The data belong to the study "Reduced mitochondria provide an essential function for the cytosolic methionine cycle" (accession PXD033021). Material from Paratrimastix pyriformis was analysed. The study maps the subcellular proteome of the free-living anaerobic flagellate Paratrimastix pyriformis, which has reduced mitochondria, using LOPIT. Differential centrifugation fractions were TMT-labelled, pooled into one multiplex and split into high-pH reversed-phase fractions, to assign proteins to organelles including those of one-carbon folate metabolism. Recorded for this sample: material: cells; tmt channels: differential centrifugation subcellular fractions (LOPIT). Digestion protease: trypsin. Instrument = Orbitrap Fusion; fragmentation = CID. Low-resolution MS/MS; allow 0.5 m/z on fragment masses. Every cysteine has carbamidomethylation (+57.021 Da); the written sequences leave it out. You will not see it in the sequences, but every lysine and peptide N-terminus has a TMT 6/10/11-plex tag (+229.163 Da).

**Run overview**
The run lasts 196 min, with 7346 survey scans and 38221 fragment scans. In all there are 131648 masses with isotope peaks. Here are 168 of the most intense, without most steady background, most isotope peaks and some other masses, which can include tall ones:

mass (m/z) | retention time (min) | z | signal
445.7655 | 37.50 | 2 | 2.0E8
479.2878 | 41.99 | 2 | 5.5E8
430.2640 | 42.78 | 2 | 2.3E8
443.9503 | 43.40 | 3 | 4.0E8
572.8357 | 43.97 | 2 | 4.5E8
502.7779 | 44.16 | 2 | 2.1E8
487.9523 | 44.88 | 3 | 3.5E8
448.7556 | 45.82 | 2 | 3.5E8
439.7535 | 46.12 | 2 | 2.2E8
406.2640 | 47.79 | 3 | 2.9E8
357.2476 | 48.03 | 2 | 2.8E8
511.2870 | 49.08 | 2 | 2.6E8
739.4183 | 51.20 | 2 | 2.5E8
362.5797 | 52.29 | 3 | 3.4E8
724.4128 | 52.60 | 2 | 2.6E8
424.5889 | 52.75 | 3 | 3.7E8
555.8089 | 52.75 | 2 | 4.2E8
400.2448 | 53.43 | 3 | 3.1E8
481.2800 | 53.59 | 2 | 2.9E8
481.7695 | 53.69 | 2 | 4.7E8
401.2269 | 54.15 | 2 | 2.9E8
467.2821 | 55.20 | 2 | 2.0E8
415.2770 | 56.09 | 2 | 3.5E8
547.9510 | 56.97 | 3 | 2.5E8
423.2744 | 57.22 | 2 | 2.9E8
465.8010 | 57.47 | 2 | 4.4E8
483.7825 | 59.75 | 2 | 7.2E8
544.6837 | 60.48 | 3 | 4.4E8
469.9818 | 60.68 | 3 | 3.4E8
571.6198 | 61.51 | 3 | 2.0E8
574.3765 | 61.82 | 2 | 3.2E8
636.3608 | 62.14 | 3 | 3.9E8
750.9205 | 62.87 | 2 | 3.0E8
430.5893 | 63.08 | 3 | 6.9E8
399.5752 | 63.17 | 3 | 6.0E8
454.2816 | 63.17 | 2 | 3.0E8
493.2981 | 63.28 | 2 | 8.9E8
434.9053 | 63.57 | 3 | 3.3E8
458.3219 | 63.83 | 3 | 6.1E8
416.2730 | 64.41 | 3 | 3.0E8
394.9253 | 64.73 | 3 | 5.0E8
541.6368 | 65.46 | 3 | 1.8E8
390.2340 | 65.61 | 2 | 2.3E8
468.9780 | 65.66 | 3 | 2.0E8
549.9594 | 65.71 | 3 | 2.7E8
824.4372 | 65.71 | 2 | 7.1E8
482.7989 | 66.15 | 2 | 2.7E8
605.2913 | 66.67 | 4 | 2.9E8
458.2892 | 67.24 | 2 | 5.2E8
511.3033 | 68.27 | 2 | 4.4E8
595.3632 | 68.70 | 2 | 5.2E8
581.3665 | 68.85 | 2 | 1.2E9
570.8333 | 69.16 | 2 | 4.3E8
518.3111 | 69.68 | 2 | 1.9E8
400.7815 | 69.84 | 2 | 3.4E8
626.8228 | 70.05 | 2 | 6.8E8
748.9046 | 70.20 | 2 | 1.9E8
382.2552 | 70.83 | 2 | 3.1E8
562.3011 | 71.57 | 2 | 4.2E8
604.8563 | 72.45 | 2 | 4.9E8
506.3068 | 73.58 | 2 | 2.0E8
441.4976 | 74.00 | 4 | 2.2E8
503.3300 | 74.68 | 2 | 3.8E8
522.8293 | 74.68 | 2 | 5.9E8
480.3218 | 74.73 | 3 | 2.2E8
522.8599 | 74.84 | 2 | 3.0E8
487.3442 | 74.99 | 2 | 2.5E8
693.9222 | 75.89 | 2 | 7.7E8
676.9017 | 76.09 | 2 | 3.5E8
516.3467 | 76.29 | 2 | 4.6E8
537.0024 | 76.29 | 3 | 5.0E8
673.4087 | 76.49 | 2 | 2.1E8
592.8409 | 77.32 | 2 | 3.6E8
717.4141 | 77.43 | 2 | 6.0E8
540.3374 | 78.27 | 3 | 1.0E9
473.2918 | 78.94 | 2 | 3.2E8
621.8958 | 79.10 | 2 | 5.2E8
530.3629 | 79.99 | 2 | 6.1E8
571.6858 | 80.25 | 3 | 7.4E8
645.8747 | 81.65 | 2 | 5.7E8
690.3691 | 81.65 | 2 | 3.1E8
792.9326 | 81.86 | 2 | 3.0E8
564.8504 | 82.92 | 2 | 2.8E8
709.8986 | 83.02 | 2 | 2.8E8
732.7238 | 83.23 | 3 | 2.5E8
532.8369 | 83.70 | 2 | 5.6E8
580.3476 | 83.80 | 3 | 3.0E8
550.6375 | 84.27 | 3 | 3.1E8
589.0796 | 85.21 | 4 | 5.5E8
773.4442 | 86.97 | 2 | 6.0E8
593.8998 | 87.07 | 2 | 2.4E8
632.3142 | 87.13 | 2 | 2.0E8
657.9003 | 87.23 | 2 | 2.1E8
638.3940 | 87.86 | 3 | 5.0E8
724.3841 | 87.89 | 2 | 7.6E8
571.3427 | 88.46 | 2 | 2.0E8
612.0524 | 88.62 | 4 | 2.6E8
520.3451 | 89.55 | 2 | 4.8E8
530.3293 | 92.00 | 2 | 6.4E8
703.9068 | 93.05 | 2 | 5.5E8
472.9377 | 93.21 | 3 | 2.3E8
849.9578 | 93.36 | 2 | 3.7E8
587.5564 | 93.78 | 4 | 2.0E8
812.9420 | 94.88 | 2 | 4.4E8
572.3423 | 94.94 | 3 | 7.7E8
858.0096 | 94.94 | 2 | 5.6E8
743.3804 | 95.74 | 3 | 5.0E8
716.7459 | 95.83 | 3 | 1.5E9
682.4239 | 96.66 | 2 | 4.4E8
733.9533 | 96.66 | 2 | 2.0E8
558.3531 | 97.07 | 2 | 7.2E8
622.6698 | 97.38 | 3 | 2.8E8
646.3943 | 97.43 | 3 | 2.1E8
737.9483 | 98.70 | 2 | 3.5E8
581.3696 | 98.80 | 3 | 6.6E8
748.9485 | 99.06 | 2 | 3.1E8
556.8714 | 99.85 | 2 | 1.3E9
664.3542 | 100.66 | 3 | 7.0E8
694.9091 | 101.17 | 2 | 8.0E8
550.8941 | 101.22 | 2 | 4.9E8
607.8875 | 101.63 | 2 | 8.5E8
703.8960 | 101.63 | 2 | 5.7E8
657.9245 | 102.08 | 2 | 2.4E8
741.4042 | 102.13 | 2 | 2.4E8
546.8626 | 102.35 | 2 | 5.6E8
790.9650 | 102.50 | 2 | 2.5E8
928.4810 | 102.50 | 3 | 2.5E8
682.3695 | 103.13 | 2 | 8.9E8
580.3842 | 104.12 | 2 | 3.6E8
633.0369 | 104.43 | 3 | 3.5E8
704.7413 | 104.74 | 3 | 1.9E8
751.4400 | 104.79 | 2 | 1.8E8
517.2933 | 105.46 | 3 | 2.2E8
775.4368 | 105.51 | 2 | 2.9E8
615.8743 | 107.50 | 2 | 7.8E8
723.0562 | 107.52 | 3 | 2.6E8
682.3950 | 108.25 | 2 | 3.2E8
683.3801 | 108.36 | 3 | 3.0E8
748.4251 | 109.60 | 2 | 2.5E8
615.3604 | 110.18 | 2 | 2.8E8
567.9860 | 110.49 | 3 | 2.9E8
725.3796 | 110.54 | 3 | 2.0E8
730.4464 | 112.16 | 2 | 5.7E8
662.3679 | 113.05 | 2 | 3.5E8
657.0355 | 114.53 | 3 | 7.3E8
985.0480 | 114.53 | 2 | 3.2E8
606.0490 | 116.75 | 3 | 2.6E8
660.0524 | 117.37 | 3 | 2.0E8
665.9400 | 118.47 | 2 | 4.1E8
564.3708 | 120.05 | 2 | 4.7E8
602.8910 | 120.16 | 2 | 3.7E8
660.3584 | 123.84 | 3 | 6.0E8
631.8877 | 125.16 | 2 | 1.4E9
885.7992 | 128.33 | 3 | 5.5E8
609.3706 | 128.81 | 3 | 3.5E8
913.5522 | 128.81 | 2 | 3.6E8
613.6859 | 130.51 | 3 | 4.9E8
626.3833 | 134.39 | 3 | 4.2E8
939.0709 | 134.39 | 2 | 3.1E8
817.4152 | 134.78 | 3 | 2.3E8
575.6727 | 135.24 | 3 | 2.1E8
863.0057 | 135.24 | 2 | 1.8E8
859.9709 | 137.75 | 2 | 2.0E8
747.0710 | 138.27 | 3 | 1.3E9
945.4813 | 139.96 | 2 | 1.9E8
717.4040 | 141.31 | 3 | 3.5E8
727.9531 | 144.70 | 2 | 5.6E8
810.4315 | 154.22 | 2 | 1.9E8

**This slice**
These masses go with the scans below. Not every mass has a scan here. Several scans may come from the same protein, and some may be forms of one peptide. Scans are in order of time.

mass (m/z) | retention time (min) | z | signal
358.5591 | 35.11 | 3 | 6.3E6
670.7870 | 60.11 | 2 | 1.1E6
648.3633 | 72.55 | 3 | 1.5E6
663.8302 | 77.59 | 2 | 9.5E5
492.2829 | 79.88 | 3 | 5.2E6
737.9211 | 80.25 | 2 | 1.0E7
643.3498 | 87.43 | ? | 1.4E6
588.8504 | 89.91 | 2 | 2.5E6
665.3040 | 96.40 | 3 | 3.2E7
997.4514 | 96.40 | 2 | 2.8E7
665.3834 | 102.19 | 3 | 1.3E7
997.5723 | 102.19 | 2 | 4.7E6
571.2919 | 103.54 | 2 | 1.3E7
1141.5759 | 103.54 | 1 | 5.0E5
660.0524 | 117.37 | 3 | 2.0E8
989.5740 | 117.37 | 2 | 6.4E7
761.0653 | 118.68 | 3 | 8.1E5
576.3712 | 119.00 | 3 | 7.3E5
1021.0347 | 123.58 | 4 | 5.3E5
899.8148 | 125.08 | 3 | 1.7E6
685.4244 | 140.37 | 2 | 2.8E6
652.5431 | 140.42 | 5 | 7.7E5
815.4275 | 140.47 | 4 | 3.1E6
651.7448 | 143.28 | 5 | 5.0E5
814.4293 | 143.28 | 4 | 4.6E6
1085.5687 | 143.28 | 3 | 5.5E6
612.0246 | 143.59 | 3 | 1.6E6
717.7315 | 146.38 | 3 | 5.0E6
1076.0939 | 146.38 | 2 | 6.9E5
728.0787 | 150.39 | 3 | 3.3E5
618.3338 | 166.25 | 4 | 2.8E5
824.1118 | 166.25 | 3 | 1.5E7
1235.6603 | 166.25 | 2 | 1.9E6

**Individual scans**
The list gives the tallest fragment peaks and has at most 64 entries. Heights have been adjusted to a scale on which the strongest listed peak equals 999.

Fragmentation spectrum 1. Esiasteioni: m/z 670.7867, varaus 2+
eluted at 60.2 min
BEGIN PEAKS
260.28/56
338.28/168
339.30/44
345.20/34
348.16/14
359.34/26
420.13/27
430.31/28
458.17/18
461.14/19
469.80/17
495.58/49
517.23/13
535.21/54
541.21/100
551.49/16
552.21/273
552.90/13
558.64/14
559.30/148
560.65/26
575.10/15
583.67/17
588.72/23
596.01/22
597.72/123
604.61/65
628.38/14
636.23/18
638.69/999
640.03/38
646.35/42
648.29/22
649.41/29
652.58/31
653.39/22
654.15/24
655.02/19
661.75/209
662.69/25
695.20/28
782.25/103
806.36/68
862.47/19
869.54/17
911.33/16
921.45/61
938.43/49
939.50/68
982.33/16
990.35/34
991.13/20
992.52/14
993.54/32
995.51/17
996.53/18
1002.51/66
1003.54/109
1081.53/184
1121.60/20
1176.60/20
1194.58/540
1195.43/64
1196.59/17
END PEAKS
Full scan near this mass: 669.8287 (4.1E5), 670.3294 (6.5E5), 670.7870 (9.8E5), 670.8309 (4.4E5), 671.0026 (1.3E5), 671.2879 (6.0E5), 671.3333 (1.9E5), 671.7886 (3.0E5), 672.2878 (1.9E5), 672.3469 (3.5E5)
Interpreted peaks:
mz,ion
260.28,y2
420.13,y3
535.21,y4
695.20,y5
782.25,y6
359.34,b1
430.31,b2
559.30,b3
646.35,b4
806.36,b5
921.45,b6
1081.53,b7
1194.58,b8
541.21,b3-H2O
1176.60,b8-H2O
661.75,prec-H2O++
1195.43,b8 iso1
Leading candidate: EAESCDCLQ
Probability: 99%
Alternative assignments: none close

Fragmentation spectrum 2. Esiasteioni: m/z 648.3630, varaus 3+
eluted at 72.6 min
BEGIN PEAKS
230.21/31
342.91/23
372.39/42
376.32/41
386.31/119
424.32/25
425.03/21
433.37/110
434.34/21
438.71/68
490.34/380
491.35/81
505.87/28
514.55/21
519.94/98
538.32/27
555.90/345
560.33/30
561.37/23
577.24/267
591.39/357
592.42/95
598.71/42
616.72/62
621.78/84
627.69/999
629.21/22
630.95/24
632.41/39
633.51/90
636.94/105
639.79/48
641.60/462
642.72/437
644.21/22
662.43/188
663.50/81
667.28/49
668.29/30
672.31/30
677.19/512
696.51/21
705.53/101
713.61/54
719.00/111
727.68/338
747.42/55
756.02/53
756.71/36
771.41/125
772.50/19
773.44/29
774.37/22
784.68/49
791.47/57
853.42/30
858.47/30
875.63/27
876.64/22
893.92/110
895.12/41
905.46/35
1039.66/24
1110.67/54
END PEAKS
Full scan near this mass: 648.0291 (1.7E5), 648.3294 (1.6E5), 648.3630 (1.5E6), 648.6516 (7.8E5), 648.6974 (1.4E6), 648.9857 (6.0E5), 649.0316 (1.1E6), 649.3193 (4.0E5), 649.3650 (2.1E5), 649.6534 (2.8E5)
Interpreted peaks:
mz,ion
376.32,y1
433.37,y2
490.34,y3
591.39,y4
662.43,y5
791.47,y6
905.46,y7
386.31,b1
875.63,b5
519.94,b6++
577.24,b7++
641.60,b8++
677.19,b9++
727.68,b10++
756.02,b11++
773.44,y6-H2O
434.34,y2 iso1
491.35,y3 iso1
592.42,y4 iso1
663.50,y5 iso1
Leading candidate: RINVYYNEATGGK
Probability: 99%
Alternative assignments: none close

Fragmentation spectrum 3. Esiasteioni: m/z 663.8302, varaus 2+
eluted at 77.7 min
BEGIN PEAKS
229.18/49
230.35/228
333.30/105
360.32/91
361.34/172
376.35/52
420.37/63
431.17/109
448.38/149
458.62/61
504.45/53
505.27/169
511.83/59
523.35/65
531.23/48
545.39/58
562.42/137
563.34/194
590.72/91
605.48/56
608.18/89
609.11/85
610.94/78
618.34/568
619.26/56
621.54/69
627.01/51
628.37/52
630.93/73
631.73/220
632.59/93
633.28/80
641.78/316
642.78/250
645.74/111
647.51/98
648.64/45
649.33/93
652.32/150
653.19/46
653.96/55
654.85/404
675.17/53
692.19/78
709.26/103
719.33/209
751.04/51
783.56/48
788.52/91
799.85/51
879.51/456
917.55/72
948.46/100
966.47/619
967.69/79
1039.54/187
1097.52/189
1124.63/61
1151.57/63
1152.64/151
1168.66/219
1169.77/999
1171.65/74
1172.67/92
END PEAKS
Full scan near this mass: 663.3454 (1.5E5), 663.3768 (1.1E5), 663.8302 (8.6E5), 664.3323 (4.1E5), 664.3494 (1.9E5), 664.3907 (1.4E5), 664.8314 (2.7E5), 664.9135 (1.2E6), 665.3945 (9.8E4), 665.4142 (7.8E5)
Interpreted peaks:
mz,ion
608.18,y4
709.26,y5
879.51,y7
966.47,y8
361.34,b1
505.27,b3
618.34,b4
719.33,b5
1039.54,b7
1152.64,b8
948.46,y8-H2O
333.30,a1
420.37,a2
1124.63,a8
448.38,y3 or b2
654.85,prec-H2O++
619.26,b4 iso1
Leading candidate: MSGITCCLR
Probability: 99%
Alternative assignments: none close

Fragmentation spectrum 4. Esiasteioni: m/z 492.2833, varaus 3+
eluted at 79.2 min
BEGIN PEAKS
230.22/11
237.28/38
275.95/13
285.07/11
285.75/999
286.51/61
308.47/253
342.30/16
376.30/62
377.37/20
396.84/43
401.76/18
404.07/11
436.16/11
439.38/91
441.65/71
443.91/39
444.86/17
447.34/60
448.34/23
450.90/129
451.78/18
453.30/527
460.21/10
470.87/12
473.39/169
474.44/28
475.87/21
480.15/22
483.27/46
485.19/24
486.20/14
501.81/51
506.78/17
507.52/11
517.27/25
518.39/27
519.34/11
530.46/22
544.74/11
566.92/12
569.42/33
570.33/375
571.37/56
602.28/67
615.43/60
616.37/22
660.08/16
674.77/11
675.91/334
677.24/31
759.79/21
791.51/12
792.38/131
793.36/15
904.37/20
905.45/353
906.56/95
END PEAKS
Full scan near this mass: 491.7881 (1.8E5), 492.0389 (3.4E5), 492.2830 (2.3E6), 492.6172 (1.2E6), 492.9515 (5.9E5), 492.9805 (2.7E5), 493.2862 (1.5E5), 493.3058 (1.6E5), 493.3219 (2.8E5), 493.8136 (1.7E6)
Interpreted peaks:
mz,ion
473.39,y2
237.28,y2++
570.33,y3
285.75,y3++
517.27,b3
677.24,b4
792.38,b5
396.84,b5++
905.45,b6
453.30,b6++
501.81,b7++
474.44,y2 iso1
571.37,y3 iso1
793.36,b5 iso1
906.56,b6 iso1
Leading candidate: SSICDIPPK
Probability: 99%
Alternative assignments: none close

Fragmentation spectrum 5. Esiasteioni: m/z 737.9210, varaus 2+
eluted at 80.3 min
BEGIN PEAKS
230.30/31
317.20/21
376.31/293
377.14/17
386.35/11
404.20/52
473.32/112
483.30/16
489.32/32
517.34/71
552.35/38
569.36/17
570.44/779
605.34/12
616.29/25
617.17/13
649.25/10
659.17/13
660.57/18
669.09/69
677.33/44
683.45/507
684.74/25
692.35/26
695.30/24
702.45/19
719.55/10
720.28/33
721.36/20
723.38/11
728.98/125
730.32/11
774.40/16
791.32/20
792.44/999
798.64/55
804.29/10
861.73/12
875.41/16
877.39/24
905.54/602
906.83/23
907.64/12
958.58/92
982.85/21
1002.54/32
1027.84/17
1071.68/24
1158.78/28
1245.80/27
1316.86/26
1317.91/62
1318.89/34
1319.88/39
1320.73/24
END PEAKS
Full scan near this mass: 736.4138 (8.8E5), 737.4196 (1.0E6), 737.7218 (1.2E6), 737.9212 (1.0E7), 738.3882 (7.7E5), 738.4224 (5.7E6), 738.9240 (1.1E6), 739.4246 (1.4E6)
The same neutral mass as scan 4, in a different charge state. Recurring here: that scan's b3, b4, b5, b6, y2 and y3.
Interpreted peaks:
mz,ion
473.32,y2
570.44,y3
683.45,y4
798.64,y5
958.58,y6
1071.68,y7
1158.78,y8
317.20,b1
404.20,b2
517.34,b3
677.33,b4
792.44,b5
905.54,b6
1002.54,b7
552.35,y3-H2O
774.40,b5-H2O
489.32,a3
376.31,y1 or a2
728.98,prec-H2O++
Leading candidate: SSICDIPPK
Probability: 99%
Alternative assignments: none close

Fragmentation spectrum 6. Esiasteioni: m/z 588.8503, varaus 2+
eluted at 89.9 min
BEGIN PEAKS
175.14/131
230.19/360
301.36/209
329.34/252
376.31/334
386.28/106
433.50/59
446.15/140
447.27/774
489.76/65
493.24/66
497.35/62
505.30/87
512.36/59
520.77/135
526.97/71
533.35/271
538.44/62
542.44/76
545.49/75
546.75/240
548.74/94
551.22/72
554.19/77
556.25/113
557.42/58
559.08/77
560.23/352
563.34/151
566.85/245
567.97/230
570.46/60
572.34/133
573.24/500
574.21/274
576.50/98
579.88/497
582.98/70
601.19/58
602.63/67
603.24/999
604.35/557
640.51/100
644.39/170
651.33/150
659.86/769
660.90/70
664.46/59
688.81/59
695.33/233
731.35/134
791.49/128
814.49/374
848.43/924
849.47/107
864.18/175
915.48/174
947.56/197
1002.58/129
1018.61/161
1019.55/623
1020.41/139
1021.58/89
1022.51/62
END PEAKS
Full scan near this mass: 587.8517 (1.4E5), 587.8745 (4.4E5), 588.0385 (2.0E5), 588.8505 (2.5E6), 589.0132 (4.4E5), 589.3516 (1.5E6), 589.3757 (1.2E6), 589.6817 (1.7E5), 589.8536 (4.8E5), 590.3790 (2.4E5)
Interpreted peaks:
mz,ion
175.14,y1
573.24,y5
644.39,y6
791.49,y7
848.43,y8
329.34,b1
386.28,b2
533.35,b3
814.49,b6
915.48,b7
1002.58,b8
556.25,y5-NH3
301.36,a1
505.30,a3
579.88,prec-H2O++
849.47,y8 iso1
Leading candidate: VGFAPLTSR
Probability: 99%
Alternative assignments: none close

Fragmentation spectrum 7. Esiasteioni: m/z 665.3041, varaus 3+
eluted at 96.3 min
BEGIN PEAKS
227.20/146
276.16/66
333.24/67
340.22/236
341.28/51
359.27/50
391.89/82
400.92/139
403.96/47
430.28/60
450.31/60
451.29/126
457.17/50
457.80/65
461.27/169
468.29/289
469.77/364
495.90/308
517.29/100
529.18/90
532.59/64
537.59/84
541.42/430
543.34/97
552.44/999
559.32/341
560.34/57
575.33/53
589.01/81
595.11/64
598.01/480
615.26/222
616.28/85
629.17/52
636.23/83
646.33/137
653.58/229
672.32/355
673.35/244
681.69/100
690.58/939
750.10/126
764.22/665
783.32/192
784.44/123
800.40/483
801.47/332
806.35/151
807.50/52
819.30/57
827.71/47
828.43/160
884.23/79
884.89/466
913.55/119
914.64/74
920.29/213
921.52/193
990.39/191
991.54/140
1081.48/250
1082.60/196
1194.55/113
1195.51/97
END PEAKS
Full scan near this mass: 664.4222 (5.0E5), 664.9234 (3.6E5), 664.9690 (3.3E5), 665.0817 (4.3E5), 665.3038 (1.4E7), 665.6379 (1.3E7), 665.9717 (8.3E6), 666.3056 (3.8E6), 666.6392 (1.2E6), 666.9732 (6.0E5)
Relative to scan 1, this peptide measures about 653.33 Da heavier. Recurring here: that scan's b1, b2, b3, b4, b5, b7 and b8. Moved by the same mass: scan 1's y2 to 913.55 (y8 here).
Interpreted peaks:
mz,ion
227.20,y2
340.22,y3
468.29,y4
615.26,y5
672.32,y6
800.40,y7
400.92,y7++
913.55,y8
457.17,y8++
537.59,y9++
595.11,y10++
359.27,b1
430.28,b2
559.32,b3
646.33,b4
806.35,b5
1081.48,b7
541.42,b7++
1194.55,b8
598.01,b8++
690.58,b10++
764.22,b11++
884.89,b13++
920.29,b14++
450.31,y4-H2O
451.29,y4-NH3
589.01,b8-H2O++
783.32,y13++ or y7-NH3
560.34,b3 iso1
616.28,y5 iso1
807.50,b5 iso1
914.64,y8 iso1
1082.60,b7 iso1
1195.51,b8 iso1
Leading candidate: EAESCDCLQGFQIAH
Probability: 99%
Alternative assignments: none close

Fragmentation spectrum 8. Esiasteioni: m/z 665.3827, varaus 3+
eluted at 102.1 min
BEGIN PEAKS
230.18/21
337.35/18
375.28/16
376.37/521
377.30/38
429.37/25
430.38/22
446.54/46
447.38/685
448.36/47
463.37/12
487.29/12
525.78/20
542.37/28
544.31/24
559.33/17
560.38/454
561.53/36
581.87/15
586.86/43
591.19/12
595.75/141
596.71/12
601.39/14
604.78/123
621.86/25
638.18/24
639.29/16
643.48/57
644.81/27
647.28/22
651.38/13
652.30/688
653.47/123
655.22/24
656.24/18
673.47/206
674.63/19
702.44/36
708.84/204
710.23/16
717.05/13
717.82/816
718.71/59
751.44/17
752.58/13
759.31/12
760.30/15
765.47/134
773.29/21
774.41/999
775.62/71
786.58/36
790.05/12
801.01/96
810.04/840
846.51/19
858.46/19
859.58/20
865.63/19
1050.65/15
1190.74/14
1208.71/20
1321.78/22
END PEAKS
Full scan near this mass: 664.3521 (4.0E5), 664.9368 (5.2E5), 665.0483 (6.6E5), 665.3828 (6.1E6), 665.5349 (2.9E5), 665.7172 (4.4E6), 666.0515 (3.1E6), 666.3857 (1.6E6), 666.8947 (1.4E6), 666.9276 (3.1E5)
Interpreted peaks:
mz,ion
376.37,y1
447.38,y2
560.38,y3
673.47,y4
786.58,y5
544.31,b4
702.44,b6
846.51,b8
604.78,b12++
1321.78,b13
717.82,b14++
774.41,b15++
810.04,b16++
429.37,y2-H2O
542.37,y3-H2O
595.75,b12-H2O++
652.30,b13-H2O++
708.84,b14-H2O++
765.47,b15-H2O++
801.01,b16-H2O++
377.30,y1 iso1
448.36,y2 iso1
561.53,y3 iso1
674.63,y4 iso1
Leading candidate: SLGGGTGSGM[Oxidation]GTLLIAK
Probability: 99%
Alternative assignments: none close

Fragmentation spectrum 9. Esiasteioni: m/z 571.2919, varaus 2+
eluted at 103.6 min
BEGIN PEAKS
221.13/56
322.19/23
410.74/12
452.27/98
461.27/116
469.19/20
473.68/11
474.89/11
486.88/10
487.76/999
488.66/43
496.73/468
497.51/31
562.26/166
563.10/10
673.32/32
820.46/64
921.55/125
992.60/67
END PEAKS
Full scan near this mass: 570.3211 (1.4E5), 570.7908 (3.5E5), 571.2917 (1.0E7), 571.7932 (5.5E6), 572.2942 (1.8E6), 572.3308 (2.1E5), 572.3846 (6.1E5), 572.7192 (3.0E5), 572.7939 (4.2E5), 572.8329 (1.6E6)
Interpreted peaks:
mz,ion
221.13,y2
322.19,y3
469.19,y4
673.32,b4
820.46,b5
921.55,b6
992.60,b7
562.26,prec-H2O++
Leading candidate: VSEQFTAM
Probability: 99%
Alternative assignments: none close

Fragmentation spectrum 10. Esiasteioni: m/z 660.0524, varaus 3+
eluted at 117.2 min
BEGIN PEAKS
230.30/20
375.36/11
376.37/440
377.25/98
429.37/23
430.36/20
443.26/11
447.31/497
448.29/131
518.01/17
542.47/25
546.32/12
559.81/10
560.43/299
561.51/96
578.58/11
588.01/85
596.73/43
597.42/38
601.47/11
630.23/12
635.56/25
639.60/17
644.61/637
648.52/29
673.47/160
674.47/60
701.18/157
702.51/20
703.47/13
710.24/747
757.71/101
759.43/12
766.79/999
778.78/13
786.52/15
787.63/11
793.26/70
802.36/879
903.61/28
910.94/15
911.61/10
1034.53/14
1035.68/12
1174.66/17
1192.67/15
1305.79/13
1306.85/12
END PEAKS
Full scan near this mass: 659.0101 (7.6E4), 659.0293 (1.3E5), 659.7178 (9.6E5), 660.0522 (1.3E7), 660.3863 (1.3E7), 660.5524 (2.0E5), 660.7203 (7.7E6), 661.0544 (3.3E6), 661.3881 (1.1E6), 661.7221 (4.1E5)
Compared with scan 8, this peptide measures about 15.99 Da lighter. Shared peaks include scan 8's b6, y1, y2, y3 and y4. Moved by the same mass, divided by the ion's charge: scan 8's b12++ to 596.73, b14++ to 710.24, b15++ to 766.79, b16++ to 802.36.
Interpreted peaks:
mz,ion
376.37,y1
447.31,y2
560.43,y3
673.47,y4
702.51,b6
903.61,b9
1034.53,b10
1192.67,b12
596.73,b12++
710.24,b14++
766.79,b15++
802.36,b16++
429.37,y2-H2O
542.47,y3-H2O
588.01,b12-H2O++
644.61,b13-H2O++
701.18,b14-H2O++
757.71,b15-H2O++
793.26,b16-H2O++
377.25,y1 iso1
448.29,y2 iso1
561.51,y3 iso1
Leading candidate: SLGGGTGSGMGTLLIAK
Probability: 99%
Alternative assignments: none close

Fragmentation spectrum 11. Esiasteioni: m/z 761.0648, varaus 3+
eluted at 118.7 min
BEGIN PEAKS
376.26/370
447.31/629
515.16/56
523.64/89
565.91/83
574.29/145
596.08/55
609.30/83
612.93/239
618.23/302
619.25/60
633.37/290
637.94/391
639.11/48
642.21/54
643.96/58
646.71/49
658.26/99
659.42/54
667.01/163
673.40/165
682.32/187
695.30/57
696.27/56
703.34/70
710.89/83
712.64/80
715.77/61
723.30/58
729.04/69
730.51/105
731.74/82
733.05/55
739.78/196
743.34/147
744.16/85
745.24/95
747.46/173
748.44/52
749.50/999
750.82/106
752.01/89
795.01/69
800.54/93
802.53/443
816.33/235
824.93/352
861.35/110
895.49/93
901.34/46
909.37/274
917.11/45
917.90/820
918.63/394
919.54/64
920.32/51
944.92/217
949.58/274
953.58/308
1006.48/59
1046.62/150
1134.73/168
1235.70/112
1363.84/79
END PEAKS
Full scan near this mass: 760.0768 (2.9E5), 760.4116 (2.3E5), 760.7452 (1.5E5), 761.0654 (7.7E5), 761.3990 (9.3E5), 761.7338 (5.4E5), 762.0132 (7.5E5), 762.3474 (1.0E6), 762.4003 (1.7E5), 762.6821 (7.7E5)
Interpreted peaks:
mz,ion
376.26,y1
447.31,y2
633.37,y3
747.46,y4
861.35,y5
918.63,y6
1046.62,y8
523.64,y8++
574.29,y9++
667.01,y11++
703.34,b4
802.53,b5
949.58,b6
1006.48,b7
1134.73,b8
1235.70,b9
618.23,b9++
1363.84,b11
682.32,b11++
710.89,b12++
824.93,b14++
917.90,b15++
953.58,b16++
730.51,y4-NH3
609.30,b9-H2O++
673.40,b11-H2O++
637.94,b10-H2O++ or y10++
748.44,y4 iso1
919.54,y6 iso1
Leading candidate: PDNFVFGQTGAGNNWAK
Probability: 99%
Alternative assignments: none close

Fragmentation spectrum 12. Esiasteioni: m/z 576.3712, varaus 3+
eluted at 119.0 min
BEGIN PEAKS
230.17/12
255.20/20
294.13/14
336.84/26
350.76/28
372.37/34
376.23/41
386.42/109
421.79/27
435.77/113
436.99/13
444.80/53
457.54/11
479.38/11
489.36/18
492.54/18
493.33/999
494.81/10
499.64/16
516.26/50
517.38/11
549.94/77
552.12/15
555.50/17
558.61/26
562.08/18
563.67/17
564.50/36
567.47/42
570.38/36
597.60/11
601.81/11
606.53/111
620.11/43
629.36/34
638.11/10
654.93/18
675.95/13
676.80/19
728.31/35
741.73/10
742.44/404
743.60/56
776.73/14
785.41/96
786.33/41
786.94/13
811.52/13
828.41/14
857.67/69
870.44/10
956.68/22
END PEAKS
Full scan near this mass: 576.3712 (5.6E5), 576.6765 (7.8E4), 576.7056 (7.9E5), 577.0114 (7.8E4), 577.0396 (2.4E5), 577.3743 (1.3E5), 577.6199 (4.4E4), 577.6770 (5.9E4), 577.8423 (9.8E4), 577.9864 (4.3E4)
Interpreted peaks:
mz,ion
516.26,y4
629.36,y5
742.44,y6
956.68,y8
350.76,b2++
386.42,b3++
435.77,b4++
493.33,b5++
549.94,b6++
606.53,b7++
255.20,y2-NH3
517.38,y4 iso1
Leading candidate: KLAVN[Deamidated]LIPFPR
Probability: 99%
Alternative assignments: none close

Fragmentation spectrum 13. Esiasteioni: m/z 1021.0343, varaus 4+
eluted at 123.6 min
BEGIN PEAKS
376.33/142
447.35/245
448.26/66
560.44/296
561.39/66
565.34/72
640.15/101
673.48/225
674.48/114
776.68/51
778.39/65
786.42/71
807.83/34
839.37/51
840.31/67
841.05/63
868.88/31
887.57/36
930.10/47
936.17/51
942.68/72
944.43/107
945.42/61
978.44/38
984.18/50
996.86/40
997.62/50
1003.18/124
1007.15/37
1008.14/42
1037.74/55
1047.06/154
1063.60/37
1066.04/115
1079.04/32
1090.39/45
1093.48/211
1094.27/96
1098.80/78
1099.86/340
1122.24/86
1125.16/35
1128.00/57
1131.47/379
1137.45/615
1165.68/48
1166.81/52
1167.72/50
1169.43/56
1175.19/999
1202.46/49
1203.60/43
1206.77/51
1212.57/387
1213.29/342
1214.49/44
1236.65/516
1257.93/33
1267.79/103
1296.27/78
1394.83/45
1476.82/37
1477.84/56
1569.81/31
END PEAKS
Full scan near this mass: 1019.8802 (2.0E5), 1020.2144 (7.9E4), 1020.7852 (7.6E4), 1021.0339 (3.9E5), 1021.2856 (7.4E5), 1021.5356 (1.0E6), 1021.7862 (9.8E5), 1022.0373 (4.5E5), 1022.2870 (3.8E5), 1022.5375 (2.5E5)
Compared with scan 10, this peptide measures about 2102.97 Da heavier. The peaks in common include that scan's y1, y2, y3 and y4.
Interpreted peaks:
mz,ion
376.33,y1
447.35,y2
560.44,y3
673.48,y4
887.57,y6
1099.86,y21++
640.15,b7++
1003.18,b25+++
1212.57,b31+++
448.26,y2 iso1
561.39,y3 iso1
674.48,y4 iso1
Leading candidate: KEAESCDCLQGFQIAHSLGGGTGSGMGTLLIAK
Probability: 99%
Alternative assignments: none close

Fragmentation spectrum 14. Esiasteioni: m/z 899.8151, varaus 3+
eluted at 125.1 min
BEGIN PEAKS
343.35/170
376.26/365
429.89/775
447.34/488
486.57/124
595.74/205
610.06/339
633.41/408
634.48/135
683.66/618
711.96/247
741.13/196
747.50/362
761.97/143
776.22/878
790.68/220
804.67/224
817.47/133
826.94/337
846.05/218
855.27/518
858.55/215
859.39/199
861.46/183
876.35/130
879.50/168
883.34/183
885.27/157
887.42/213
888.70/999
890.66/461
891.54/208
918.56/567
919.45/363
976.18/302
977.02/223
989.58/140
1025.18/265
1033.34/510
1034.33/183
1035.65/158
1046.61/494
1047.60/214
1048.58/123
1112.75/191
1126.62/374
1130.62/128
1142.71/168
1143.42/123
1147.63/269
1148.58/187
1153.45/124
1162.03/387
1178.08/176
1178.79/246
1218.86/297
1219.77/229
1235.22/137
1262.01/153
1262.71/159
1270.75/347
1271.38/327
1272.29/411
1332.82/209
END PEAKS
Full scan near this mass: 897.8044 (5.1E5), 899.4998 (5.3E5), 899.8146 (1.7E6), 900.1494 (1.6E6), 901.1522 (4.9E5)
Relative to scan 11, the neutral mass is about 416.25 Da heavier. Recurring here: that scan's y1, y2, y3, y4, y5, y6 and y8. Shifted by that mass, divided by the ion's charge: scan 11's b5 to 1218.86 (b8 here), b11++ to 890.66 (b14++ here), b14++ to 1033.34 (b17++ here), b16++ to 1162.03 (b19++ here).
Interpreted peaks:
mz,ion
376.26,y1
447.34,y2
633.41,y3
747.50,y4
861.46,y5
918.56,y6
989.58,y7
1046.61,y8
1147.63,y9
1332.82,y11
1178.08,y19++
343.35,b1
858.55,b5
429.89,b5++
1218.86,b8
610.06,b8++
683.66,b9++
711.96,b10++
776.22,b11++
826.94,b12++
855.27,b13++
890.66,b14++
976.18,b16++
1033.34,b17++
1162.03,b19++
1130.62,y9-NH3
817.47,b12-H2O++
846.05,b13-H2O++
634.48,y3 iso1
919.45,y6 iso1
1047.60,y8 iso1
1148.58,y9 iso1
1219.77,b8 iso1
Leading candidate: IFRPDNFVFGQTGAGNNWAK
Probability: 99%
Alternative assignments: none close

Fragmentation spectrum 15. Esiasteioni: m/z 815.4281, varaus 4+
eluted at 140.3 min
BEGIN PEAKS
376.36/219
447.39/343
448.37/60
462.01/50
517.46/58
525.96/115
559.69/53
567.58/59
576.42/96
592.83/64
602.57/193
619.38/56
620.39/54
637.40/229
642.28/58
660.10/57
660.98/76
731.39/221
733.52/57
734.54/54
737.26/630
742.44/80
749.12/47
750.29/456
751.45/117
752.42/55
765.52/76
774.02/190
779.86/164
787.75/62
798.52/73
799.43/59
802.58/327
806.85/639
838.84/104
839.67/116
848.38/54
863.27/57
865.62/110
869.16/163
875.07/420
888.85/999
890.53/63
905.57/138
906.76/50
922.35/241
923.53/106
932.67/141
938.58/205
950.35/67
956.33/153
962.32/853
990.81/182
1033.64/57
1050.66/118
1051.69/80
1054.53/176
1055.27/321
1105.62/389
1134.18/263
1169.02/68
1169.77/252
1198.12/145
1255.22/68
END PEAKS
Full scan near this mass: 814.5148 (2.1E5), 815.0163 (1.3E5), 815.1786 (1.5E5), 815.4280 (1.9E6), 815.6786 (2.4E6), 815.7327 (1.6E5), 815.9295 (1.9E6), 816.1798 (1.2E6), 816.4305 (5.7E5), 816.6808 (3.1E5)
Interpreted peaks:
mz,ion
376.36,y1
447.39,y2
637.40,y3
751.45,y4
1050.66,y8
525.96,y8++
576.42,y9++
742.44,y12++
602.57,b9++
765.52,b12++
838.84,b13++
888.85,b14++
962.32,b15++
990.81,b16++
1054.53,b17++
619.38,y3-H2O
733.52,y4-H2O
905.57,y6-NH3
1033.64,y8-NH3
865.62,y5 or y14++
448.37,y2 iso1
752.42,y4 iso1
906.76,y6-NH3 iso1
1051.69,y8 iso1
Leading candidate: AGPFGQIFRPDNFVFGQTGAGNNW[Trp->Kynurenin]AK
Probability: 90%
Alternative assignments: none close

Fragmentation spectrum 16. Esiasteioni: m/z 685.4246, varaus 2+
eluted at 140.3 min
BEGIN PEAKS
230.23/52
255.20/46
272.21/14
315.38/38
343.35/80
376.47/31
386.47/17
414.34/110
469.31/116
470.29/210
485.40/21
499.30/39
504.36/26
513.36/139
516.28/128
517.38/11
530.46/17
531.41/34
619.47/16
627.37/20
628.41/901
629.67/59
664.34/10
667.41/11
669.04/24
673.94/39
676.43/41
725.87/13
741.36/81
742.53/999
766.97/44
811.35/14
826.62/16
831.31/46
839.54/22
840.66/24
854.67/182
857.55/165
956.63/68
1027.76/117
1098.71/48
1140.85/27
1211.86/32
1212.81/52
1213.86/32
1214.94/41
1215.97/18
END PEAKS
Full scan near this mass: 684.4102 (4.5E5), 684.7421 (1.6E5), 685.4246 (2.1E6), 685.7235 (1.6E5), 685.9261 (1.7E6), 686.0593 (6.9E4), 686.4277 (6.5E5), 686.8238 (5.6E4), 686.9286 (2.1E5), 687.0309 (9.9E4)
Against scan 12, this peptide measures about 357.26 Da lighter. The peaks in common include that scan's y4, y6 and y8. Shifted by that mass: that scan's y5 to 272.21 (y2 here).
Interpreted peaks:
mz,ion
272.21,y2
516.28,y4
742.53,y6
857.55,y7
956.63,y8
1027.76,y9
343.35,b1
414.34,b2
513.36,b3
628.41,b4
741.36,b5
854.67,b6
1098.71,b8
255.20,y2-NH3
499.30,y4-NH3
839.54,y7-H2O
840.66,y7-NH3
485.40,a3
676.43,prec-H2O++
517.38,y4 iso1
Leading candidate: LAVN[Deamidated]LIPFPR
Probability: 99%
Alternative assignments: none close

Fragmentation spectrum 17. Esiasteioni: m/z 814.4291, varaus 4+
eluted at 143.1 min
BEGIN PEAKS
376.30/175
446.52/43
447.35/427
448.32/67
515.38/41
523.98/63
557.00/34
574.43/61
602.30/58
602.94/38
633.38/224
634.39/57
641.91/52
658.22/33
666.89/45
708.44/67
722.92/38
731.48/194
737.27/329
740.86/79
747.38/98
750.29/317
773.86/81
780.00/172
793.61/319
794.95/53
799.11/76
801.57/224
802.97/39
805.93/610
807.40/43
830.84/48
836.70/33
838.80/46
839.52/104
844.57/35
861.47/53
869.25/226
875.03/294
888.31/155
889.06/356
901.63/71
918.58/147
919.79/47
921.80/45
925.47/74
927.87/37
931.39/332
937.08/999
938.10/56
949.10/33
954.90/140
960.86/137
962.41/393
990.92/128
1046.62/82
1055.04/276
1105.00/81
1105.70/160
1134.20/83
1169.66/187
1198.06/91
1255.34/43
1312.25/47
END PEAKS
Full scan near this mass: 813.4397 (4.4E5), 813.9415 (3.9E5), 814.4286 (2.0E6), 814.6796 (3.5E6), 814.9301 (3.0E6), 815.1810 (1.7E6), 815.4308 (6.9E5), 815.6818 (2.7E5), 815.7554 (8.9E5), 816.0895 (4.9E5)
Relative to scan 15, the neutral mass is about 4.00 Da lighter. Recurring here: that scan's b15++, b16++, y1 and y2. Shifted by that mass, divided by the ion's charge: scan 15's y3 to 633.38, y4 to 747.38, y8 to 1046.62, y8++ to 523.98.
Interpreted peaks:
mz,ion
376.30,y1
447.35,y2
633.38,y3
747.38,y4
861.47,y5
918.58,y6
1046.62,y8
523.98,y8++
666.89,y11++
708.44,b11++
888.31,b14++
962.41,b15++
990.92,b16++
1055.04,b17++
1198.06,b21++
844.57,y5-NH3
1105.00,b18++ or y18++
448.32,y2 iso1
634.39,y3 iso1
Leading candidate: AGPFGQIFRPDNFVFGQTGAGNNWAK
Probability: 99%
Alternative assignments: none close

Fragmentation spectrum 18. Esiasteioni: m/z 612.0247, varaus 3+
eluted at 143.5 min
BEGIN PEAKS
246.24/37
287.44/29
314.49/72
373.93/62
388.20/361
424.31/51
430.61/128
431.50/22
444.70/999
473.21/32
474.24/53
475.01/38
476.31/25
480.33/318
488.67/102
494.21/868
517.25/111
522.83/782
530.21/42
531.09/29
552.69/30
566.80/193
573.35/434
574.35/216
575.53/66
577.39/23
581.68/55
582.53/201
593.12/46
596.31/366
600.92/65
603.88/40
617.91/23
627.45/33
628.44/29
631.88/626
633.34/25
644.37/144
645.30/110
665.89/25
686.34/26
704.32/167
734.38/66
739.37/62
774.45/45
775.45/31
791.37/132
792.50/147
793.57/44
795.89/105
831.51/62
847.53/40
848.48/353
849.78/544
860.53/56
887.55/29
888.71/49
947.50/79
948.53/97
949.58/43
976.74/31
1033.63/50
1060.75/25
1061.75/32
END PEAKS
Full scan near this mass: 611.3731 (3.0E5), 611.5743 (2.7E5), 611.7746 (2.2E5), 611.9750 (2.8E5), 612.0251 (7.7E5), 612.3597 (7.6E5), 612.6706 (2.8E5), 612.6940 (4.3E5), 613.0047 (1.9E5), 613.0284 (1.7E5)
Compared with scan 6, the neutral mass is about 657.37 Da heavier. Recurring here: scan 6's y5, y6, y7 and y8.
Interpreted peaks:
mz,ion
476.31,y4
573.35,y5
644.37,y6
791.37,y7
848.48,y8
947.50,y9
474.24,y9++
1060.75,y10
480.33,b2
627.45,b3
774.45,b4
388.20,b4++
887.55,b5
444.70,b5++
494.21,b6++
596.31,b8++
574.35,y5 iso1
Leading candidate: LHFFLVGFAPLTSR
Probability: 99%
Alternative assignments: none close

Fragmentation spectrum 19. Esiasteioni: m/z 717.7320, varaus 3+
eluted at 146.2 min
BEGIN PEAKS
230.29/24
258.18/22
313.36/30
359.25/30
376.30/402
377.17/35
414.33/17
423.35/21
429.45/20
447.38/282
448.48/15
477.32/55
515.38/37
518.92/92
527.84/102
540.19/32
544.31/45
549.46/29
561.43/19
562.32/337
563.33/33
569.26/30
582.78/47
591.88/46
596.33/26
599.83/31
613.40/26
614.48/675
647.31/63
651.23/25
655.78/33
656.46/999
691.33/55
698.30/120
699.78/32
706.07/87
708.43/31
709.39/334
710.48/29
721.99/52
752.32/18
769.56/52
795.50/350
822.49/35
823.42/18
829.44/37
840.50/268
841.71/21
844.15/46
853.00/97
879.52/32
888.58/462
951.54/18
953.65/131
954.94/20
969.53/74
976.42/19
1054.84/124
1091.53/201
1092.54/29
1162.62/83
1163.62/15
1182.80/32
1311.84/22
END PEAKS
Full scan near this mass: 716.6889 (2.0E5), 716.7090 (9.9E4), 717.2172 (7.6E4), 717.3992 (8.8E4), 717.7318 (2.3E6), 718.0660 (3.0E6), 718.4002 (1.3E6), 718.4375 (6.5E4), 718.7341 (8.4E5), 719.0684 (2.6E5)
Interpreted peaks:
mz,ion
376.30,y1
447.38,y2
562.32,y3
709.39,y4
969.53,y6
549.46,y7++
599.83,y8++
769.56,y11++
414.33,b2
515.38,b3
614.48,b4
953.65,b7
477.32,b7++
1054.84,b8
527.84,b8++
1182.80,b9
591.88,b9++
721.99,b11++
795.50,b12++
853.00,b13++
888.58,b14++
359.25,y1-NH3
544.31,y3-H2O
518.92,b8-H2O++
844.15,b13-H2O++
879.52,b14-H2O++
656.46,y9++ or b10++
840.50,y5 or b6
377.17,y1 iso1
448.48,y2 iso1
563.33,y3 iso1
710.48,y4 iso1
Leading candidate: ALTVPELTQQ[Deamidated]MFDAK
Probability: 85%
Alternative assignments: none close

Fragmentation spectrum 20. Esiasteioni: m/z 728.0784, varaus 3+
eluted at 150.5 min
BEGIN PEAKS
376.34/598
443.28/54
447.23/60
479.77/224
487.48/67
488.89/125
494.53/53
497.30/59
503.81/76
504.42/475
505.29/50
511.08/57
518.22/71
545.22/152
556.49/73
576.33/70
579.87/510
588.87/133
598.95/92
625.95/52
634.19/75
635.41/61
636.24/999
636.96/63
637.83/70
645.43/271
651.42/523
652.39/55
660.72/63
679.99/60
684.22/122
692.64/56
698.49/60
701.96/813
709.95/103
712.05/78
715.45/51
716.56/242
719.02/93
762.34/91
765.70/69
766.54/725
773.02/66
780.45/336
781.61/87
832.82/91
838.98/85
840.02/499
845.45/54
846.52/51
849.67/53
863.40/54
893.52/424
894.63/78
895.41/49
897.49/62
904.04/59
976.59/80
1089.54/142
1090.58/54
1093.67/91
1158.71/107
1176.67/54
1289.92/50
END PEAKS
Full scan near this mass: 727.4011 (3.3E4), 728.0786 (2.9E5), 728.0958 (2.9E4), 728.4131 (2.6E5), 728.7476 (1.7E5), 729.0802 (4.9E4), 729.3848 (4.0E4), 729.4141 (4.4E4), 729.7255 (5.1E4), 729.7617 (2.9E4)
Interpreted peaks:
mz,ion
376.34,y1
504.42,y2
651.42,y3
780.45,y4
893.52,y5
447.23,y5++
503.81,y6++
1093.67,y7
762.34,b5
863.40,b6
976.59,b7
488.89,b7++
1089.54,b8
545.22,b8++
1176.67,b9
588.87,b9++
645.43,b10++
701.96,b11++
766.54,b12++
840.02,b13++
904.04,b14++
845.45,b6-H2O
479.77,b7-H2O++
1158.71,b9-H2O
579.87,b9-H2O++
636.24,b10-H2O++
505.29,y2 iso1
652.39,y3 iso1
781.61,y4 iso1
894.63,y5 iso1
1090.58,b8 iso1
Leading candidate: TAECATLLSIIEFQK
Probability: 99%
Alternative assignments: none close

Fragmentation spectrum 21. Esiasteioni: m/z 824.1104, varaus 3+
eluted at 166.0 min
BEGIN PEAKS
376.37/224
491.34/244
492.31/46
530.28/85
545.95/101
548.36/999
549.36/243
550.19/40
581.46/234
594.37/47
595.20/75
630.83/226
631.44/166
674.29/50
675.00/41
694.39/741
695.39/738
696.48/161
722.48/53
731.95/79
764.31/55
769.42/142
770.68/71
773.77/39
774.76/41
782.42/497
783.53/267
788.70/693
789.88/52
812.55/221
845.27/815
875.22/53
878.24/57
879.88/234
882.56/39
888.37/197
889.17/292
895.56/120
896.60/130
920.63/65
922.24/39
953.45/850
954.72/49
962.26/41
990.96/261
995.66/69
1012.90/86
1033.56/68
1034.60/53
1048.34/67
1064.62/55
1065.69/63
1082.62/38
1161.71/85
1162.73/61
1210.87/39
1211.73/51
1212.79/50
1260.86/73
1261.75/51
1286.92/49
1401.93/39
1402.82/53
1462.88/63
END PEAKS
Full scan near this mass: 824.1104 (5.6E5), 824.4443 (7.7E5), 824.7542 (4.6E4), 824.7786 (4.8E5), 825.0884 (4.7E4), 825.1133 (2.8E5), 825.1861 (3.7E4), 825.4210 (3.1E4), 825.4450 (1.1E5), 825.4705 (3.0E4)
Interpreted peaks:
mz,ion
376.37,y1
491.34,y2
548.36,y3
695.39,y4
782.42,y5
895.56,y6
889.17,y15++
595.20,b3
694.39,b4
920.63,b6
1033.56,b7
545.95,b8++
1161.71,b9
581.46,b9++
630.83,b10++
674.29,b11++
1462.88,b12
731.95,b12++
788.70,b13++
845.27,b14++
888.37,b15++
962.26,b16++
990.96,b17++
530.28,y3-H2O
492.31,y2 iso1
549.36,y3 iso1
696.48,y4 iso1
783.53,y5 iso1
1034.60,b7 iso1
1162.73,b9 iso1
Leading candidate: DSYVPELGAVSDILSFGDK
Probability: 99%
Alternative assignments: none close

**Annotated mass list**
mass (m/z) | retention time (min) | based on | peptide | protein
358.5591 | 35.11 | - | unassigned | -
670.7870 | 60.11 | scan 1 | EAESCDCLQ | Tubulin beta chain (A0ABQ8UUD6)
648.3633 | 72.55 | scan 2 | RINVYYNEATGGK | Tubulin beta chain (A0ABQ8UUD6)
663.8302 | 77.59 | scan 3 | MSGITCCLR | Tubulin beta chain (A0ABQ8UUD6)
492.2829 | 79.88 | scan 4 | SSICDIPPK | Tubulin beta chain (A0ABQ8UUD6)
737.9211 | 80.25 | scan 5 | SSICDIPPK | Tubulin beta chain (A0ABQ8UUD6)
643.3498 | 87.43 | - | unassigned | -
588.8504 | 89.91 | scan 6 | VGFAPLTSR | Tubulin beta chain (A0ABQ8UUD6)
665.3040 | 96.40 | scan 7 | EAESCDCLQGFQIAH | Tubulin beta chain (A0ABQ8UUD6)
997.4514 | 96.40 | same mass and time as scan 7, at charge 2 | EAESCDCLQGFQIAH | Tubulin beta chain (A0ABQ8UUD6)
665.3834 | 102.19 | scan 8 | SLGGGTGSGM[Oxidation]GTLLIAK | Tubulin beta chain (A0ABQ8UUD6)
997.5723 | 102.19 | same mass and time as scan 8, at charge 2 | SLGGGTGSGM[Oxidation]GTLLIAK | Tubulin beta chain (A0ABQ8UUD6)
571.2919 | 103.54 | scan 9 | VSEQFTAM | Tubulin beta chain (A0ABQ8UUD6)
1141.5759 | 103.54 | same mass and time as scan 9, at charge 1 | VSEQFTAM | Tubulin beta chain (A0ABQ8UUD6)
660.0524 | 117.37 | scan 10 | SLGGGTGSGMGTLLIAK | Tubulin beta chain (A0ABQ8UUD6)
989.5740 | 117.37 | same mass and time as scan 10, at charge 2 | SLGGGTGSGMGTLLIAK | Tubulin beta chain (A0ABQ8UUD6)
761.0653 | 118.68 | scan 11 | PDNFVFGQTGAGNNWAK | Tubulin beta chain (A0ABQ8UUD6)
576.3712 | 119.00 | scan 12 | KLAVN[Deamidated]LIPFPR | Tubulin beta chain (A0ABQ8UUD6)
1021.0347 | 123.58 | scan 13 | KEAESCDCLQGFQIAHSLGGGTGSGMGTLLIAK | Tubulin beta chain (A0ABQ8UUD6)
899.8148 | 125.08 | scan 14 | IFRPDNFVFGQTGAGNNWAK | Tubulin beta chain (A0ABQ8UUD6)
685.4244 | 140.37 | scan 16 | LAVN[Deamidated]LIPFPR | Tubulin beta chain (A0ABQ8UUD6)
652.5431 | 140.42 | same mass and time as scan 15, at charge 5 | AGPFGQIFRPDNFVFGQTGAGNNW[Trp->Kynurenin]AK | Tubulin beta chain (A0ABQ8UUD6)
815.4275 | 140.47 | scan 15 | AGPFGQIFRPDNFVFGQTGAGNNW[Trp->Kynurenin]AK | Tubulin beta chain (A0ABQ8UUD6)
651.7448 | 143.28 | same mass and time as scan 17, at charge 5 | AGPFGQIFRPDNFVFGQTGAGNNWAK | Tubulin beta chain (A0ABQ8UUD6)
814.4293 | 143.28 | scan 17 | AGPFGQIFRPDNFVFGQTGAGNNWAK | Tubulin beta chain (A0ABQ8UUD6)
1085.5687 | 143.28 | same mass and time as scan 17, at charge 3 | AGPFGQIFRPDNFVFGQTGAGNNWAK | Tubulin beta chain (A0ABQ8UUD6)
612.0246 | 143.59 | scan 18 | LHFFLVGFAPLTSR | Tubulin beta chain (A0ABQ8UUD6)
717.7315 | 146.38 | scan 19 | ALTVPELTQQ[Deamidated]MFDAK | Tubulin beta chain (A0ABQ8UUD6)
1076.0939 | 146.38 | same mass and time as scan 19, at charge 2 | ALTVPELTQQ[Deamidated]MFDAK | Tubulin beta chain (A0ABQ8UUD6)
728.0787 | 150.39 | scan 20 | TAECATLLSIIEFQK | Uncharacterized protein (A0ABQ8UVE5)
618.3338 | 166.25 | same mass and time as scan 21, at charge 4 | DSYVPELGAVSDILSFGDK | Uncharacterized protein (A0ABQ8UVE5)
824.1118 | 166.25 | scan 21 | DSYVPELGAVSDILSFGDK | Uncharacterized protein (A0ABQ8UVE5)
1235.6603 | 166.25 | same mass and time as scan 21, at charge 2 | DSYVPELGAVSDILSFGDK | Uncharacterized protein (A0ABQ8UVE5)

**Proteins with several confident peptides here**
- Scans 1, 2, 3, 4, 5, 6, 7, 8, 9, 10, 11, 12, 13, 14, 15, 16, 17, 18 and 19: 16 peptides of Tubulin beta chain (PAPYR_744, A0ABQ8UUD6). These scans cover residues 46-58, 78-103, 122-154, 233-241, 252-276, 283-297, 351-359 and 381-388 of its 452 residues.
- Scans 20 and 21: 2 peptides of Uncharacterized protein (PAPYR_2958, A0ABQ8UVE5). These scans cover residues 197-215 and 363-377 of its 502 residues.